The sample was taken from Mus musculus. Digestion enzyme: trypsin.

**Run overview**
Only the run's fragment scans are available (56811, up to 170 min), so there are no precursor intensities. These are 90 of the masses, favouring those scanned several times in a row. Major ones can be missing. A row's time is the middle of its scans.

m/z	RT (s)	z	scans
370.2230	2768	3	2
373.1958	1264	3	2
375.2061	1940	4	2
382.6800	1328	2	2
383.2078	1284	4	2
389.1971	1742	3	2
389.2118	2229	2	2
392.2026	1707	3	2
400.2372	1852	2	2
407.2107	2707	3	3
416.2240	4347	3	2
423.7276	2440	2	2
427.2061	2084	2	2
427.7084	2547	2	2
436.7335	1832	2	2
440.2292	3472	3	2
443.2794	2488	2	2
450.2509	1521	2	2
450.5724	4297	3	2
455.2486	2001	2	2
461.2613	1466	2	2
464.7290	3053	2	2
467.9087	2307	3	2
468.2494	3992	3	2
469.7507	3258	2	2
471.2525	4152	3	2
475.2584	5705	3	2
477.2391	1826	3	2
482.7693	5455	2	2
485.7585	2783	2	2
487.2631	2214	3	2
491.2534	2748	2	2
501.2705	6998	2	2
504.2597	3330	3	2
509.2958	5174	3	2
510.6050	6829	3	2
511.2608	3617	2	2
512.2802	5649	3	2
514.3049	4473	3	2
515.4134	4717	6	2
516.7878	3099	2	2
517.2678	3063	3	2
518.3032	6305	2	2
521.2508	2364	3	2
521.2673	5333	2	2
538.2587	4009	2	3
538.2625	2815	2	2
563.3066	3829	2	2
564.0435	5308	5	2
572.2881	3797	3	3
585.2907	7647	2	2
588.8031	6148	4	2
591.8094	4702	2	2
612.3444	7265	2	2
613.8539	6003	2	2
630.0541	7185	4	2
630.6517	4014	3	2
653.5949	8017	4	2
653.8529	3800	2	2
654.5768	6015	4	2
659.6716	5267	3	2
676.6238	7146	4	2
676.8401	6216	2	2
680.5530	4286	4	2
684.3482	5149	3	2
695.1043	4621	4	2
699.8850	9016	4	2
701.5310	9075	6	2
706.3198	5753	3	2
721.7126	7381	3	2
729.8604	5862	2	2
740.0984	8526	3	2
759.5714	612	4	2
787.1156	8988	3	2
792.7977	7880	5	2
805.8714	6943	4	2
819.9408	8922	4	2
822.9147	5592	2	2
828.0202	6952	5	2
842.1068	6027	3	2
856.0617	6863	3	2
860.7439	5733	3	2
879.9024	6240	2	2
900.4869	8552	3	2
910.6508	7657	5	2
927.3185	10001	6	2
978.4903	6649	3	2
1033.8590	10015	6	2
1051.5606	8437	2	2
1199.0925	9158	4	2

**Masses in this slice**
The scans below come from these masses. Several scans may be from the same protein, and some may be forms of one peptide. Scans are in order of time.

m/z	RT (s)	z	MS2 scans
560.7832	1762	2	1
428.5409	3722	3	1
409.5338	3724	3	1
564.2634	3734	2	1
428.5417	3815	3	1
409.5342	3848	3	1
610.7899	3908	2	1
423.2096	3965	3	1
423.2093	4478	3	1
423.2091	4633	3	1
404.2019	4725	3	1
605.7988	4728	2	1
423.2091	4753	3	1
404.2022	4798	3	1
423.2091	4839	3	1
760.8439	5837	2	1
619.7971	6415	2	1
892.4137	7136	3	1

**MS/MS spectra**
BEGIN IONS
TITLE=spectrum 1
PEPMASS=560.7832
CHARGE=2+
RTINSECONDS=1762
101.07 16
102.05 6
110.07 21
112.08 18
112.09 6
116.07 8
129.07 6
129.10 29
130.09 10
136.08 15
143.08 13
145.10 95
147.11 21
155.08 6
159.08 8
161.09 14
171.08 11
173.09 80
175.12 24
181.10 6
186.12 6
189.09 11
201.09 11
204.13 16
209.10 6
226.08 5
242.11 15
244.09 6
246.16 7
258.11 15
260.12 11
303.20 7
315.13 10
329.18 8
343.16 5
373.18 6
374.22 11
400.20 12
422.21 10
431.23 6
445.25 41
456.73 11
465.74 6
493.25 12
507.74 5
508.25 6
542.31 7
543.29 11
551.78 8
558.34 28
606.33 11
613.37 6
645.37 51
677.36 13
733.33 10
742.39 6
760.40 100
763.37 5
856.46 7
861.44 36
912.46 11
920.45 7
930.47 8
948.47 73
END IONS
Ranked matches:
* TASTN[Deamidated]SIAQAR (very strong, 99%)
From: Guanine nucleotide-binding protein G(I)/G(S)/G(O) subunit gamma-12 (Gng12, Q9DAS9)
Assigned peaks:
101.07	imm. Q
112.09	imm. R-NH3
145.10	a2
155.08	b2-H2O
159.08	internal-AS
161.09	internal-ST-CO
171.08	internal-ST-H2O
173.09	b2
175.12	y1
189.09	internal-ST
242.11	b3-H2O
246.16	y2
260.12	b3
343.16	b4-H2O
374.22	y3
431.23	y8²⁺
445.25	y4
465.74	y9-H2O²⁺
551.78	p-H2O²⁺
558.34	y5
645.37	y6
760.40	y7
861.44	y8
930.47	y9-H2O
948.47	y9

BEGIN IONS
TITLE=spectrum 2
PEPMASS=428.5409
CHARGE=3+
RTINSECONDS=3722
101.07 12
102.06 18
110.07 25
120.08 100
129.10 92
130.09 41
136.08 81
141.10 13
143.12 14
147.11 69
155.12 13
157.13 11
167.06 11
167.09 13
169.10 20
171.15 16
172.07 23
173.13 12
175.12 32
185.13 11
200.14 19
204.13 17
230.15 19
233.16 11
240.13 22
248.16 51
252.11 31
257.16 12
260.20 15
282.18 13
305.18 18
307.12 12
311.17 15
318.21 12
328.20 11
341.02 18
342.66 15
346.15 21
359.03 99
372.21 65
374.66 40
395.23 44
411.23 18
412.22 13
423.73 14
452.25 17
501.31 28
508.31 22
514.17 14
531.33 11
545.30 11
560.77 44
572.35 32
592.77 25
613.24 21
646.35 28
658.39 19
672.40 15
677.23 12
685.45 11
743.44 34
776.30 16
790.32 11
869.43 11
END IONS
Ranked matches:
* VGH[Carbamidomethyl]M[Oxidation]DYLFTK (weak, 50%)
* VGHM[Oxidation]D[Carbamidomethyl]YLFTK (very weak, 20%)
From: Uroplakin-1a (Upk1a, Q9D132), if the peptide is right
Assigned peaks for the leading candidate:
110.07	imm. H
120.08	imm. F
129.10	a2
130.09	y1-NH3
136.08	imm. Y
147.11	y1
230.15	y2-H2O
248.16	y2
307.12	b5²⁺
395.23	y3
508.31	y4
514.17	internal-GH[Carbamidomethyl]M[Oxidation]D
560.77	y9-CH4SO²⁺
592.77	y9²⁺
613.24	b5
776.30	b6
869.43	y7-CH4SO

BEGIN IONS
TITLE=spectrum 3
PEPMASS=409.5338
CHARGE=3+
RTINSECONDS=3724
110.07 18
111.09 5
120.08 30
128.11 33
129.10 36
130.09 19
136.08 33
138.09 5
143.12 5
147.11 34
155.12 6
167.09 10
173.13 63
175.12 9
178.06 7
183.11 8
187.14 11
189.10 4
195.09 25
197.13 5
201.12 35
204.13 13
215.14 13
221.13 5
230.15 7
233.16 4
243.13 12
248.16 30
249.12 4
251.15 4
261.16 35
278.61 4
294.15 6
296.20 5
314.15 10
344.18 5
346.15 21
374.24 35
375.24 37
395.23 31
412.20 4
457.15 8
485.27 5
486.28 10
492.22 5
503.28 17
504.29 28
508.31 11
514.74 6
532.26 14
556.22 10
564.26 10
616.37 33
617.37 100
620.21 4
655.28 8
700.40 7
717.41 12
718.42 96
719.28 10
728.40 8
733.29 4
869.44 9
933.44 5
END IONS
Ranked matches:
* VGHM[Oxidation]DYLFTK (very strong, 99%)
From: Uroplakin-1a (Upk1a, Q9D132)
Assigned peaks:
110.07	imm. H
120.08	imm. F
129.10	a2
130.09	y1-NH3
136.08	imm. Y
147.11	y1
230.15	y2-H2O
248.16	y2
278.61	b5²⁺
294.15	b3
395.23	y3
457.15	internal-GHM[Oxidation]D
492.22	b5-CH4SO
508.31	y4
532.26	y9-CH4SO²⁺
556.22	b5
564.26	y9²⁺
655.28	b6-CH4SO
719.28	b6
869.44	y7-CH4SO
933.44	y7

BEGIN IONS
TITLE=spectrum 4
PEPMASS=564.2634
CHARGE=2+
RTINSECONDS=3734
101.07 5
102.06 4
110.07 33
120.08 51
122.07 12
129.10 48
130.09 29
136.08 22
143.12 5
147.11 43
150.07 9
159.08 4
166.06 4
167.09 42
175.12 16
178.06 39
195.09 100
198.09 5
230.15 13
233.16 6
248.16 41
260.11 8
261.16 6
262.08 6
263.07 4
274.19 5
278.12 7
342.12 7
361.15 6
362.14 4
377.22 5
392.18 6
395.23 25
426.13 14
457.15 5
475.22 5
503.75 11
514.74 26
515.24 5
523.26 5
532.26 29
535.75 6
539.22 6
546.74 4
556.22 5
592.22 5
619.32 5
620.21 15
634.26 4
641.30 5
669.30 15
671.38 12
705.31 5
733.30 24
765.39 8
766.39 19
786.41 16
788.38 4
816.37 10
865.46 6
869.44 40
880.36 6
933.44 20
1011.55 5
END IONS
Compared with scan 3, the neutral mass is about 99.07 Da lighter. Recurring here: scan 3's y1, y2, y3 and y7. Shifted by that mass: that scan's b3 to 195.09 (b2 here), b5 to 457.15 (b4 here), b6 to 620.21 (b5 here).
Ranked matches:
* GHM[Oxidation]DYLFTK (very strong, 99%)
From: Uroplakin-1a (Upk1a, Q9D132)
Assigned peaks:
110.07	imm. H
120.08	imm. F
129.10	y1-H2O
130.09	y1-NH3
136.08	imm. Y
147.11	y1
167.09	a2
195.09	b2
230.15	y2-H2O
233.16	internal-LF-CO
248.16	y2
261.16	internal-LF
263.07	internal-M[Oxidation]D
278.12	b3-CH4SO
342.12	b3
377.22	y3-H2O
392.18	internal-DYL
395.23	y3
426.13	internal-M[Oxidation]DY
457.15	b4
503.75	y8-CH4SO²⁺
532.26	p-CH4SO²⁺
535.75	y8²⁺
539.22	internal-M[Oxidation]DYL
556.22	b5-CH4SO
592.22	a5
620.21	b5
669.30	b6-CH4SO
671.38	y5
733.30	b6
786.41	y6
816.37	b7-CH4SO
869.44	y7-CH4SO
880.36	b7
933.44	y7

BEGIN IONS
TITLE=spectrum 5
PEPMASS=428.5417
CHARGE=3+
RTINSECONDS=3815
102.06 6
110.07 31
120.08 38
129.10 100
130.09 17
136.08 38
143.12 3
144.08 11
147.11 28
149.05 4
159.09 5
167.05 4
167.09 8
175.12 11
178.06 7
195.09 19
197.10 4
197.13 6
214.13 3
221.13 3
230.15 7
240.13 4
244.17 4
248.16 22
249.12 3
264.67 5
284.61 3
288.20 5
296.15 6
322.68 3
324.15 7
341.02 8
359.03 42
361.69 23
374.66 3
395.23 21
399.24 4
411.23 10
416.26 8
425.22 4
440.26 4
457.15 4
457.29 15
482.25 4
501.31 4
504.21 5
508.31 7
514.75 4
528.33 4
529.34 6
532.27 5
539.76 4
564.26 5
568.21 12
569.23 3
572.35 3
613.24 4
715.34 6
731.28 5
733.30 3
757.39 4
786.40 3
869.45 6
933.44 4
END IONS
Relative to scan 3, the neutral mass is about 57.02 Da heavier. The peaks in common include scan 3's y1, y2, y3, y4 and y7. Moved by the same mass: that scan's b5 to 613.24.
Ranked matches:
* VGH[Carbamidomethyl]M[Oxidation]DYLFTK (weak, 50%)
* [Carbamidomethyl]-VGHM[Oxidation]DYLFTK (very weak, 25%)
From: Uroplakin-1a (Upk1a, Q9D132), if the peptide is right
Assigned peaks for the leading candidate:
110.07	imm. H
120.08	imm. F
129.10	a2
130.09	y1-NH3
136.08	imm. Y
147.11	y1
221.13	internal-FT-CO
230.15	y2-H2O
248.16	y2
249.12	internal-FT
395.23	y3
457.15	internal-H[Carbamidomethyl]M[Oxidation]D
508.31	y4
532.27	y8-CH4SO²⁺
564.26	y8²⁺
613.24	b5
786.40	y6
933.44	y7

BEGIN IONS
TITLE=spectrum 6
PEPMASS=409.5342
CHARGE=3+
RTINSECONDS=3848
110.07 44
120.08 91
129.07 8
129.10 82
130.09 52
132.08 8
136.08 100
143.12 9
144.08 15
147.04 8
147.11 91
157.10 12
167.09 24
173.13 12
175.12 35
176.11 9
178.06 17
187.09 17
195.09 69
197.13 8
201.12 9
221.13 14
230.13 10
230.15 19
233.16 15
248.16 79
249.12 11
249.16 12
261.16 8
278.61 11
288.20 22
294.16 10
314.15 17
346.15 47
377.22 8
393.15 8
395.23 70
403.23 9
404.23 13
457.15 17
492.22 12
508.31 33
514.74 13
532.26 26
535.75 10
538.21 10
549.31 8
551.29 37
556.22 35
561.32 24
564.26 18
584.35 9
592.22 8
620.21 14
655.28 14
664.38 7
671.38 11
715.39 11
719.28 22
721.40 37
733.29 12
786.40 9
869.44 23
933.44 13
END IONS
Same precursor as scan 3, but 2 min later. The peaks in common include that scan's b5²⁺, b6, y1, y2, y3, y4, y7 and y9²⁺.
Ranked matches:
* VGHM[Oxidation]DYLFTK (very strong, 99%)
From: Uroplakin-1a (Upk1a, Q9D132)
Assigned peaks:
110.07	imm. H
120.08	imm. F
129.10	a2
130.09	y1-NH3
136.08	imm. Y
147.11	y1
157.10	b2
167.09	internal-GH-CO
195.09	internal-GH
221.13	internal-FT-CO
230.15	y2-H2O
233.16	internal-LF-CO
248.16	y2
249.12	internal-FT
261.16	internal-LF
278.61	b5²⁺
294.16	b3
377.22	y3-H2O
395.23	y3
457.15	internal-GHM[Oxidation]D
492.22	b5-CH4SO
508.31	y4
532.26	y9-CH4SO²⁺
535.75	y8²⁺
538.21	b5-H2O
556.22	b5
564.26	y9²⁺
655.28	b6-CH4SO
671.38	y5
719.28	b6
786.40	y6
869.44	y7-CH4SO
933.44	y7

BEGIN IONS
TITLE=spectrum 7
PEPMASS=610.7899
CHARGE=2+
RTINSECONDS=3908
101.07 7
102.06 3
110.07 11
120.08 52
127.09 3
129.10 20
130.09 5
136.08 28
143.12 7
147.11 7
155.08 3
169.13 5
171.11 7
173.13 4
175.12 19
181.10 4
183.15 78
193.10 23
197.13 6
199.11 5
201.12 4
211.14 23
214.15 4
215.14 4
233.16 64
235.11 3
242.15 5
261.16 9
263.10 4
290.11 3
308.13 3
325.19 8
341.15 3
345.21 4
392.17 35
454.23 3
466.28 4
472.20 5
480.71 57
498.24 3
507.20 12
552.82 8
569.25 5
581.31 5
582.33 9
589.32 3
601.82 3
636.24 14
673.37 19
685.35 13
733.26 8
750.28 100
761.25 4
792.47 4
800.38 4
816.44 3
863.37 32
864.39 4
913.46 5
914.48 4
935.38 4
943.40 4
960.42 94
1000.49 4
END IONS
Ranked matches:
* FIPINEDGC[Carbamidomethyl]R (very strong, 99%)
From: Uroplakin-1a (Upk1a, Q9D132)
Assigned peaks:
102.06	imm. E
120.08	imm. F
175.12	y1
183.15	internal-IP-CO
211.14	internal-IP
233.16	a2
261.16	b2
325.19	internal-PIN
392.17	y3
454.23	internal-PINE
472.20	y8-NH3²⁺
480.71	y8²⁺
507.20	y4
569.25	internal-PINED
636.24	y5
733.26	y6-NH3
750.28	y6
863.37	y7
960.42	y8

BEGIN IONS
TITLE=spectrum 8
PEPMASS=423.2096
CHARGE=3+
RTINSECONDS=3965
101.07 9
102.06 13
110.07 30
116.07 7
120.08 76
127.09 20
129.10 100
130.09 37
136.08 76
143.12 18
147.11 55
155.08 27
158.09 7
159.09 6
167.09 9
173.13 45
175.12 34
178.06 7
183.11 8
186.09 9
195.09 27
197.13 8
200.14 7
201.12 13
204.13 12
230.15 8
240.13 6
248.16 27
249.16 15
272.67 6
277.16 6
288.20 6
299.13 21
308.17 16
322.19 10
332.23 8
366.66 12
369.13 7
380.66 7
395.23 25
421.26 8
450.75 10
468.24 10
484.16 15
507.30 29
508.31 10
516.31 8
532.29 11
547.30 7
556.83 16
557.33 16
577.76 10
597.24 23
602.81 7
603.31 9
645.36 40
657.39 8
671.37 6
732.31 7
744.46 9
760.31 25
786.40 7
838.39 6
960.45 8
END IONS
Ranked matches:
* VGH[Carbamidomethyl]MDYLFTK (weak, 45%)
* [Carbamidomethyl]-VGHMDYLFTK (very weak, 20%)
* VGHM[Carbamidomethyl]DYLFTK (very weak, 5%)
From: Uroplakin-1a (Upk1a, Q9D132), if the peptide is right
Assigned peaks for the leading candidate:
110.07	imm. H
116.07	y2-NH3²⁺
120.08	imm. F
129.10	a2
130.09	y1-NH3
136.08	imm. Y
147.11	y1
230.15	y2-H2O
248.16	y2
249.16	internal-YL-CO
277.16	internal-YL
299.13	b5²⁺
380.66	b6²⁺
395.23	y3
508.31	y4
597.24	b5
671.37	y5
732.31	a6
760.31	b6
786.40	y6

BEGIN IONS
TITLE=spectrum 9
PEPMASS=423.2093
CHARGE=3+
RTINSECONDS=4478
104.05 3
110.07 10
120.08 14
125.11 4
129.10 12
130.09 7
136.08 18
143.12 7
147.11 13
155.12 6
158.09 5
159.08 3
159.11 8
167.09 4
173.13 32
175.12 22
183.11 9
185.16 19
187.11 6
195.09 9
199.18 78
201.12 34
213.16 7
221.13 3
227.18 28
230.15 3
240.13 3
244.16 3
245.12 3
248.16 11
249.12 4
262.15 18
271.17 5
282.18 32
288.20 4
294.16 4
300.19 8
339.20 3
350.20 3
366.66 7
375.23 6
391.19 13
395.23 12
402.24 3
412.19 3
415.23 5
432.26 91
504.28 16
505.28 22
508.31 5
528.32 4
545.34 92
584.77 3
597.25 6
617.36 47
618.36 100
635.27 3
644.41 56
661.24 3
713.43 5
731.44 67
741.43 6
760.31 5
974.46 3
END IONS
Ranked matches:
* VGHMD[Carbamidomethyl]YLFTK (very weak, 25%)
* VGHM[Carbamidomethyl]DYLFTK (very weak, 10%)
From: Uroplakin-1a (Upk1a, Q9D132), if the peptide is right
Assigned peaks for the leading candidate:
104.05	imm. M
110.07	imm. H
120.08	imm. F
129.10	a2
130.09	y1-NH3
136.08	imm. Y
147.11	y1
230.15	y2-H2O
248.16	y2
294.16	b3
395.23	y3
508.31	y4
584.77	y9²⁺
597.25	b5
760.31	b6
974.46	y7

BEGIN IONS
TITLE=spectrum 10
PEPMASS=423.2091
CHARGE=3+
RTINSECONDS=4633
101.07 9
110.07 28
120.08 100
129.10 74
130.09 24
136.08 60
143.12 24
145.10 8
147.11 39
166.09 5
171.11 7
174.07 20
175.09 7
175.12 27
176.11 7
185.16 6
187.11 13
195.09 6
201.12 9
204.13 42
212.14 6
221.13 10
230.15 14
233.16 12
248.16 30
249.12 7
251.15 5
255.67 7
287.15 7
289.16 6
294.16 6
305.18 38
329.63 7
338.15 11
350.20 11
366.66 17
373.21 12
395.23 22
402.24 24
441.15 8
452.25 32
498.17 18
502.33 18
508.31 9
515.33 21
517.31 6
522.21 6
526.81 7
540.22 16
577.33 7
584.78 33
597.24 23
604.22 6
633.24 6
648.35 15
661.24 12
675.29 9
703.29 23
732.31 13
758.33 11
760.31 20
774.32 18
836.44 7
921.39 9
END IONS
Ranked matches:
* VGHMD[Carbamidomethyl]YLFTK (weak, 45%)
* VGHM[Carbamidomethyl]DYLFTK (very weak, 15%)
* VGH[Carbamidomethyl]MDYLFTK (very weak, 10%)
From: Uroplakin-1a (Upk1a, Q9D132), if the peptide is right
Assigned peaks for the leading candidate:
110.07	imm. H
120.08	imm. F
129.10	a2
130.09	y1-NH3
136.08	imm. Y
147.11	y1
195.09	internal-GH
221.13	internal-FT-CO
230.15	y2-H2O
248.16	y2
249.12	internal-FT
294.16	b3
395.23	y3
441.15	internal-HMD[Carbamidomethyl]
498.17	internal-GHMD[Carbamidomethyl]
508.31	y4
584.78	y9²⁺
597.24	b5
604.22	internal-HMD[Carbamidomethyl]Y
732.31	a6
760.31	b6

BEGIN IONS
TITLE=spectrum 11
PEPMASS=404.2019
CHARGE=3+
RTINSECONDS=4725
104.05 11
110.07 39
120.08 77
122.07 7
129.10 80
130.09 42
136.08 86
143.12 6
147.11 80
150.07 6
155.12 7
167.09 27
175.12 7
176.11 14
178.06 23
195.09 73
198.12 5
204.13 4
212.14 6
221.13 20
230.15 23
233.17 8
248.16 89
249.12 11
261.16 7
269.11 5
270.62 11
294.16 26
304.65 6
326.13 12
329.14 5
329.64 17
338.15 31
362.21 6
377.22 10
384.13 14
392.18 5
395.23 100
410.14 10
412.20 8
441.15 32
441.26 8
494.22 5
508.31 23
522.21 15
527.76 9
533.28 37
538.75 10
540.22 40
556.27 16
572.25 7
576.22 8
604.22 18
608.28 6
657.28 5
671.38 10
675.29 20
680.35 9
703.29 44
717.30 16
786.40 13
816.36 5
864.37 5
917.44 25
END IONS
Compared with scan 3, the neutral mass is about 16.00 Da lighter. Recurring here: that scan's b3, y1, y2, y3 and y4. Shifted by that mass, divided by the ion's charge: that scan's b5 to 540.22, b5²⁺ to 270.62, b6 to 703.29, y7 to 917.44, y9²⁺ to 556.27.
Ranked matches:
* VGHMDYLFTK (very strong, 99%)
From: Uroplakin-1a (Upk1a, Q9D132)
Assigned peaks:
104.05	imm. M
110.07	imm. H
120.08	imm. F
129.10	a2
130.09	y1-NH3
136.08	imm. Y
147.11	y1
167.09	internal-GH-CO
195.09	internal-GH
198.12	y3²⁺
221.13	internal-FT-CO
230.15	y2-H2O
233.17	internal-LF-CO
248.16	y2
249.12	internal-FT
261.16	internal-LF
269.11	internal-HM
270.62	b5²⁺
294.16	b3
326.13	internal-GHM
377.22	y3-H2O
384.13	internal-HMD
392.18	internal-DYL
395.23	y3
410.14	internal-MDY
441.15	internal-GHMD
508.31	y4
522.21	b5-H2O
527.76	y8²⁺
540.22	b5
556.27	y9²⁺
671.38	y5
675.29	a6
703.29	b6
786.40	y6
816.36	b7
917.44	y7

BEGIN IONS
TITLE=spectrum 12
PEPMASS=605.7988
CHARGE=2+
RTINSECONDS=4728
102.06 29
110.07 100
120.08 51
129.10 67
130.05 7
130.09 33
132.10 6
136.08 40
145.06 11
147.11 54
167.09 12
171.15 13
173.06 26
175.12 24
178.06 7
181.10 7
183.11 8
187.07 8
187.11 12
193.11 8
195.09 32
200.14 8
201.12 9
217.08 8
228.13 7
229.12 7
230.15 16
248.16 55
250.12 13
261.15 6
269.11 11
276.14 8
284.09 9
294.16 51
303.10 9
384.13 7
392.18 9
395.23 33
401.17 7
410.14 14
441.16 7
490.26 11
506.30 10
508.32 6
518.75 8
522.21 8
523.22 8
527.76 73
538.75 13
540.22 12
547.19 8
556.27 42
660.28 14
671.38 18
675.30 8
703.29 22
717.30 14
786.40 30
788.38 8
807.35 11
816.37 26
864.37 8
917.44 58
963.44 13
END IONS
Same neutral mass as scan 11, in a different charge state and at about the same time. Recurring here: that scan's y2, y3, y4, y5, y6, y7, y8²⁺ and y9²⁺.
Ranked matches:
* VGHMDYLFTK (very strong, 99%)
From: Uroplakin-1a (Upk1a, Q9D132)
Assigned peaks:
110.07	imm. H
120.08	imm. F
129.10	a2
130.09	y1-NH3
136.08	imm. Y
147.11	y1
167.09	internal-GH-CO
195.09	internal-GH
230.15	y2-H2O
248.16	y2
269.11	internal-HM
276.14	b3-H2O
294.16	b3
392.18	internal-DYL
395.23	y3
410.14	internal-MDY
441.16	internal-GHMD
508.32	y4
518.75	y8-H2O²⁺
522.21	b5-H2O
523.22	internal-MDYL
527.76	y8²⁺
540.22	b5
556.27	y9²⁺
671.38	y5
703.29	b6
786.40	y6
788.38	a7
816.37	b7
917.44	y7
963.44	b8

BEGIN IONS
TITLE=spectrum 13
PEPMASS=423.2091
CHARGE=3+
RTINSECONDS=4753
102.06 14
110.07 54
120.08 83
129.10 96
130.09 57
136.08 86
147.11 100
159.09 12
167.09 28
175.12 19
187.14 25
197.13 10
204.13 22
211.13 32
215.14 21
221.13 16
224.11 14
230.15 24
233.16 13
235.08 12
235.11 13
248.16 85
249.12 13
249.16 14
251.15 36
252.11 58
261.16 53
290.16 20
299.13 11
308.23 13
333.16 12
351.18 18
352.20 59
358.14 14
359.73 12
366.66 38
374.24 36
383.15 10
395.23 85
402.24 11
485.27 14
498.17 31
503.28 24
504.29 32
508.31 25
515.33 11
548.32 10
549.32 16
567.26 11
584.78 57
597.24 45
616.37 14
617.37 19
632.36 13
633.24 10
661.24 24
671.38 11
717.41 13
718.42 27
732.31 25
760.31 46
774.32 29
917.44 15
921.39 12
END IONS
Compared with scan 11, the neutral mass is about 57.02 Da heavier. The peaks in common include scan 11's y1, y2, y3, y4, y5 and y7. Moved by the same mass, divided by the ion's charge: scan 11's b3 to 351.18, b5 to 597.24, b5²⁺ to 299.13, b6 to 760.31, y9²⁺ to 584.78.
Ranked matches:
* VGH[Carbamidomethyl]MDYLFTK (moderate, 70%)
From: Uroplakin-1a (Upk1a, Q9D132), if the peptide is right
Assigned peaks:
110.07	imm. H
120.08	imm. F
129.10	a2
130.09	y1-NH3
136.08	imm. Y
147.11	y1
221.13	internal-FT-CO
224.11	internal-GH[Carbamidomethyl]-CO
230.15	y2-H2O
248.16	y2
249.12	internal-FT
252.11	internal-GH[Carbamidomethyl]
299.13	b5²⁺
351.18	b3
383.15	internal-GH[Carbamidomethyl]M
395.23	y3
498.17	internal-GH[Carbamidomethyl]MD
508.31	y4
584.78	y9²⁺
597.24	b5
671.38	y5
732.31	a6
760.31	b6
917.44	y7

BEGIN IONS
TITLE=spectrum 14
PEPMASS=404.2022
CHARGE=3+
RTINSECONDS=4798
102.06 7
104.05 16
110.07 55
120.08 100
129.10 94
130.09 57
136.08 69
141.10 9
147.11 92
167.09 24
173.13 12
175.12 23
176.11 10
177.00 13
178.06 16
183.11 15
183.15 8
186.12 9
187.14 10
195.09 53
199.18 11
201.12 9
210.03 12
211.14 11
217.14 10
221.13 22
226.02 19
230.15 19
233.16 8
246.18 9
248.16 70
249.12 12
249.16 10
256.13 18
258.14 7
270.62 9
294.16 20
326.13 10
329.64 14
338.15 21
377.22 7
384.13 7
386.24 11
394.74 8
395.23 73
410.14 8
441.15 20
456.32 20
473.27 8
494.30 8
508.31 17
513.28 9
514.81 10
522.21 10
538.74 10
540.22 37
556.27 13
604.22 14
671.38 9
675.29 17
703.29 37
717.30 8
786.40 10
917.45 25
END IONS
The same precursor as scan 11. Shared peaks include that scan's y1, y2, y3, y4, y5, y6, y7 and y9²⁺.
Ranked matches:
* VGHMDYLFTK (very strong, 99%)
From: Uroplakin-1a (Upk1a, Q9D132)
Assigned peaks:
104.05	imm. M
110.07	imm. H
120.08	imm. F
129.10	a2
130.09	y1-NH3
136.08	imm. Y
147.11	y1
167.09	internal-GH-CO
195.09	internal-GH
221.13	internal-FT-CO
230.15	y2-H2O
248.16	y2
249.12	internal-FT
270.62	b5²⁺
294.16	b3
326.13	internal-GHM
377.22	y3-H2O
384.13	internal-HMD
395.23	y3
410.14	internal-MDY
441.15	internal-GHMD
508.31	y4
522.21	b5-H2O
540.22	b5
556.27	y9²⁺
671.38	y5
675.29	a6
703.29	b6
786.40	y6
917.45	y7

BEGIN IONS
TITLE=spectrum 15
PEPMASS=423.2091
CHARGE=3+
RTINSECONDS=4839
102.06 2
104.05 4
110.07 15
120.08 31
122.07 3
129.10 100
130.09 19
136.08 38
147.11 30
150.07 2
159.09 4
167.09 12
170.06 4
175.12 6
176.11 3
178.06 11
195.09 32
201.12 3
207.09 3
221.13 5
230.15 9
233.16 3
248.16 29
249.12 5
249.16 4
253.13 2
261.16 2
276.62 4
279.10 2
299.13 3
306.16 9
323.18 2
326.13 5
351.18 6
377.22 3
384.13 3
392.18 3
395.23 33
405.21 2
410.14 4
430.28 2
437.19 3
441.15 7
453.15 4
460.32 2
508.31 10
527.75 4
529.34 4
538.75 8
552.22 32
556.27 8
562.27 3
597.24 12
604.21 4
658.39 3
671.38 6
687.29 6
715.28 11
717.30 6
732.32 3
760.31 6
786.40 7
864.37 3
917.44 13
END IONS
Against scan 14, the neutral mass is about 57.02 Da heavier. Recurring here: scan 14's y1, y2, y3, y4, y6, y7 and y9²⁺. Moved by the same mass, divided by the ion's charge: that scan's b3 to 351.18, b5 to 597.24, b5²⁺ to 299.13, b6 to 760.31.
Ranked matches:
* [Carbamidomethyl]-VGHMDYLFTK (moderate, 80%)
* VGH[Carbamidomethyl]MDYLFTK (very weak, 10%)
From: Uroplakin-1a (Upk1a, Q9D132)
Assigned peaks for the leading candidate:
104.05	imm. M
110.07	imm. H
120.08	imm. F
129.10	a1
130.09	y1-NH3
136.08	imm. Y
147.11	y1
167.09	internal-GH-CO
195.09	internal-GH
221.13	internal-FT-CO
230.15	y2-H2O
233.16	internal-LF-CO
248.16	y2
249.12	internal-FT
261.16	internal-LF
279.10	internal-DY
299.13	b5²⁺
323.18	a3
326.13	internal-GHM
351.18	b3
377.22	y3-H2O
384.13	internal-HMD
392.18	internal-DYL
395.23	y3
410.14	internal-MDY
441.15	internal-GHMD
508.31	y4
527.75	y8²⁺
556.27	y9²⁺
597.24	b5
760.31	b6
786.40	y6
917.44	y7

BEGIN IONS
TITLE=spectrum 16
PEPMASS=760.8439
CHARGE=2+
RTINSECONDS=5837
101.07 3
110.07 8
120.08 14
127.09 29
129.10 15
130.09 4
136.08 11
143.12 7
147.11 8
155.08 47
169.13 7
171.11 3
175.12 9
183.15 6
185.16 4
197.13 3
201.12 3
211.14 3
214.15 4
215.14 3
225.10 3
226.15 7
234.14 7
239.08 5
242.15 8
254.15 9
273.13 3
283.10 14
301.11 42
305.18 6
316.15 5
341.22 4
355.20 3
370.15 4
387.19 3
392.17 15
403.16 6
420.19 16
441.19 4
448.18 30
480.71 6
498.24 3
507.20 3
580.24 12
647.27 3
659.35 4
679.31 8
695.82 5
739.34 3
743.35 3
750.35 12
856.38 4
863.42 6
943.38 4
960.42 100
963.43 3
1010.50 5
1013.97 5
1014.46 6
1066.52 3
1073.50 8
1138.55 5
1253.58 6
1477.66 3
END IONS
Compared with scan 7, this peptide measures about 300.11 Da heavier. Recurring here: that scan's y1, y3, y4, y8 and y8²⁺.
Ranked matches:
* [Formyl]-TGNFIPINEDGC[Carbamidomethyl]R (strong, 85%)
From: Uroplakin-1a (Upk1a, Q9D132)
Assigned peaks:
120.08	imm. F
175.12	y1
183.15	internal-IP-CO
211.14	internal-IP
283.10	b3-H2O
301.11	b3
392.17	y3
420.19	a4
448.18	b4
480.71	y8²⁺
507.20	y4
960.42	y8
1073.50	y9

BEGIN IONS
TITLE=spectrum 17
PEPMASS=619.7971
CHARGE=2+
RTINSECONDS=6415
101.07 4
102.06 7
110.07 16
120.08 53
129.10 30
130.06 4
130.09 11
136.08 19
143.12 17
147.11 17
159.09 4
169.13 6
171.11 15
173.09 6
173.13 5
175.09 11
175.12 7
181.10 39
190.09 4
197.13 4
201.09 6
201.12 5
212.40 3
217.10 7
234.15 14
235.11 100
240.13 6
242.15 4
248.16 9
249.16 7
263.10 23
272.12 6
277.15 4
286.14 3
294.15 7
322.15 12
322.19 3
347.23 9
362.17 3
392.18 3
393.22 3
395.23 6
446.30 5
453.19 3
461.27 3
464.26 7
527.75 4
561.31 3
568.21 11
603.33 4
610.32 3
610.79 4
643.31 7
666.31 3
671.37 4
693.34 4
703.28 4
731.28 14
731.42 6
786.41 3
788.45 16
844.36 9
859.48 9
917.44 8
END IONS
Compared with scan 14, the neutral mass is about 27.99 Da heavier. Shared peaks include scan 14's y1, y2, y3, y5, y6 and y7. Shifted by that mass: that scan's b3 to 322.15, b5 to 568.21, b6 to 731.28.
Ranked matches:
* [Formyl]-VGHMDYLFTK (moderate, 80%)
From: Uroplakin-1a (Upk1a, Q9D132), if the peptide is right
Assigned peaks:
110.07	imm. H
120.08	imm. F
129.10	y1-H2O
130.09	y1-NH3
136.08	imm. Y
147.11	y1
248.16	y2
294.15	a3
322.15	b3
392.18	internal-DYL
395.23	y3
453.19	b4
527.75	y8²⁺
568.21	b5
610.79	p-H2O²⁺
671.37	y5
703.28	a6
731.28	b6
786.41	y6
844.36	b7
917.44	y7

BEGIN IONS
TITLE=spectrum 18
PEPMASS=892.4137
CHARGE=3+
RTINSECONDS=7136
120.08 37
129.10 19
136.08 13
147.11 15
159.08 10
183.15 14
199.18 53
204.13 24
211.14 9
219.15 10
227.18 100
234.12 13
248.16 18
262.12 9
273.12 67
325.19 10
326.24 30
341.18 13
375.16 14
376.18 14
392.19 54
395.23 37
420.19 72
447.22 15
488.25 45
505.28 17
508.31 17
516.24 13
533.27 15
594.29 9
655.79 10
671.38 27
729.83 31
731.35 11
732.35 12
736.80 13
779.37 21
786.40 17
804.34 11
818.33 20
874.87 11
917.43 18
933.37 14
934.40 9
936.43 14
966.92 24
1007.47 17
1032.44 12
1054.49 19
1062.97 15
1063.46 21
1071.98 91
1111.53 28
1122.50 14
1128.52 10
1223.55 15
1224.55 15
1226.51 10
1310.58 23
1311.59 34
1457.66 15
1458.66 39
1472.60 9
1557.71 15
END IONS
Against scan 14, the neutral mass is about 1464.63 Da heavier. Shared peaks include that scan's y1, y2, y3, y4, y5, y6 and y7.
Ranked matches:
* TGNFIPINEDGC[Trioxidation]RVGHMDYLFTK (moderate, 80%)
From: Uroplakin-1a (Upk1a, Q9D132), if the peptide is right
Assigned peaks:
120.08	imm. F
129.10	y1-H2O
136.08	imm. Y
147.11	y1
159.08	b2
183.15	internal-IP-CO
211.14	internal-IP
234.12	internal-NF-CO
248.16	y2
262.12	internal-NF
273.12	b3
325.19	internal-PIN
392.19	a4
395.23	y3
420.19	b4
505.28	a5
508.31	y4
516.24	b5-NH3
533.27	b5
671.38	y5
786.40	y6
917.43	y7
966.92	y16²⁺
1054.49	y8
1062.97	y18-H2O²⁺
1063.46	y18-NH3²⁺
1071.98	y18²⁺
1111.53	y9
1128.52	y19²⁺
1557.71	y13-NH3

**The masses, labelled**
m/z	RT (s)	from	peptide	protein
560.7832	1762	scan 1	TASTN[Deamidated]SIAQAR	Gng12
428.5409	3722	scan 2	VGH[Carbamidomethyl]M[Oxidation]DYLFTK (uncertain)	Upk1a, if the peptide is right
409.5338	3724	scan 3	VGHM[Oxidation]DYLFTK	Upk1a
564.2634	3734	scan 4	GHM[Oxidation]DYLFTK	Upk1a
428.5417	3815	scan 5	VGH[Carbamidomethyl]M[Oxidation]DYLFTK (uncertain)	Upk1a, if the peptide is right
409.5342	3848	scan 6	VGHM[Oxidation]DYLFTK	Upk1a
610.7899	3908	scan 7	FIPINEDGC[Carbamidomethyl]R	Upk1a
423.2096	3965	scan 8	VGH[Carbamidomethyl]MDYLFTK (only a guess)	Upk1a, if the peptide is right
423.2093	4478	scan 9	VGHMD[Carbamidomethyl]YLFTK (only a guess)	Upk1a, if the peptide is right
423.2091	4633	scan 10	VGHMD[Carbamidomethyl]YLFTK (only a guess)	Upk1a, if the peptide is right
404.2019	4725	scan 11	VGHMDYLFTK	Upk1a
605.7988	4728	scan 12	VGHMDYLFTK	Upk1a
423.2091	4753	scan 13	VGH[Carbamidomethyl]MDYLFTK (uncertain)	Upk1a, if the peptide is right
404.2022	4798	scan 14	VGHMDYLFTK	Upk1a
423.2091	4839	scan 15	[Carbamidomethyl]-VGHMDYLFTK (site uncertain)	Upk1a
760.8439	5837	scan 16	[Formyl]-TGNFIPINEDGC[Carbamidomethyl]R	Upk1a
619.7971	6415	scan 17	[Formyl]-VGHMDYLFTK (uncertain)	Upk1a, if the peptide is right
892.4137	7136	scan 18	TGNFIPINEDGC[Trioxidation]RVGHMDYLFTK (uncertain)	Upk1a, if the peptide is right

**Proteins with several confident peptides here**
- Scans 3, 4, 6, 7, 11, 12, 14, 15 and 16: 4 peptides of Uroplakin-1a (Upk1a, Q9D132). These scans cover residues 193-215 of its 257 residues. Scans 2, 5, 8, 9, 10, 13, 17 and 18 may belong here too.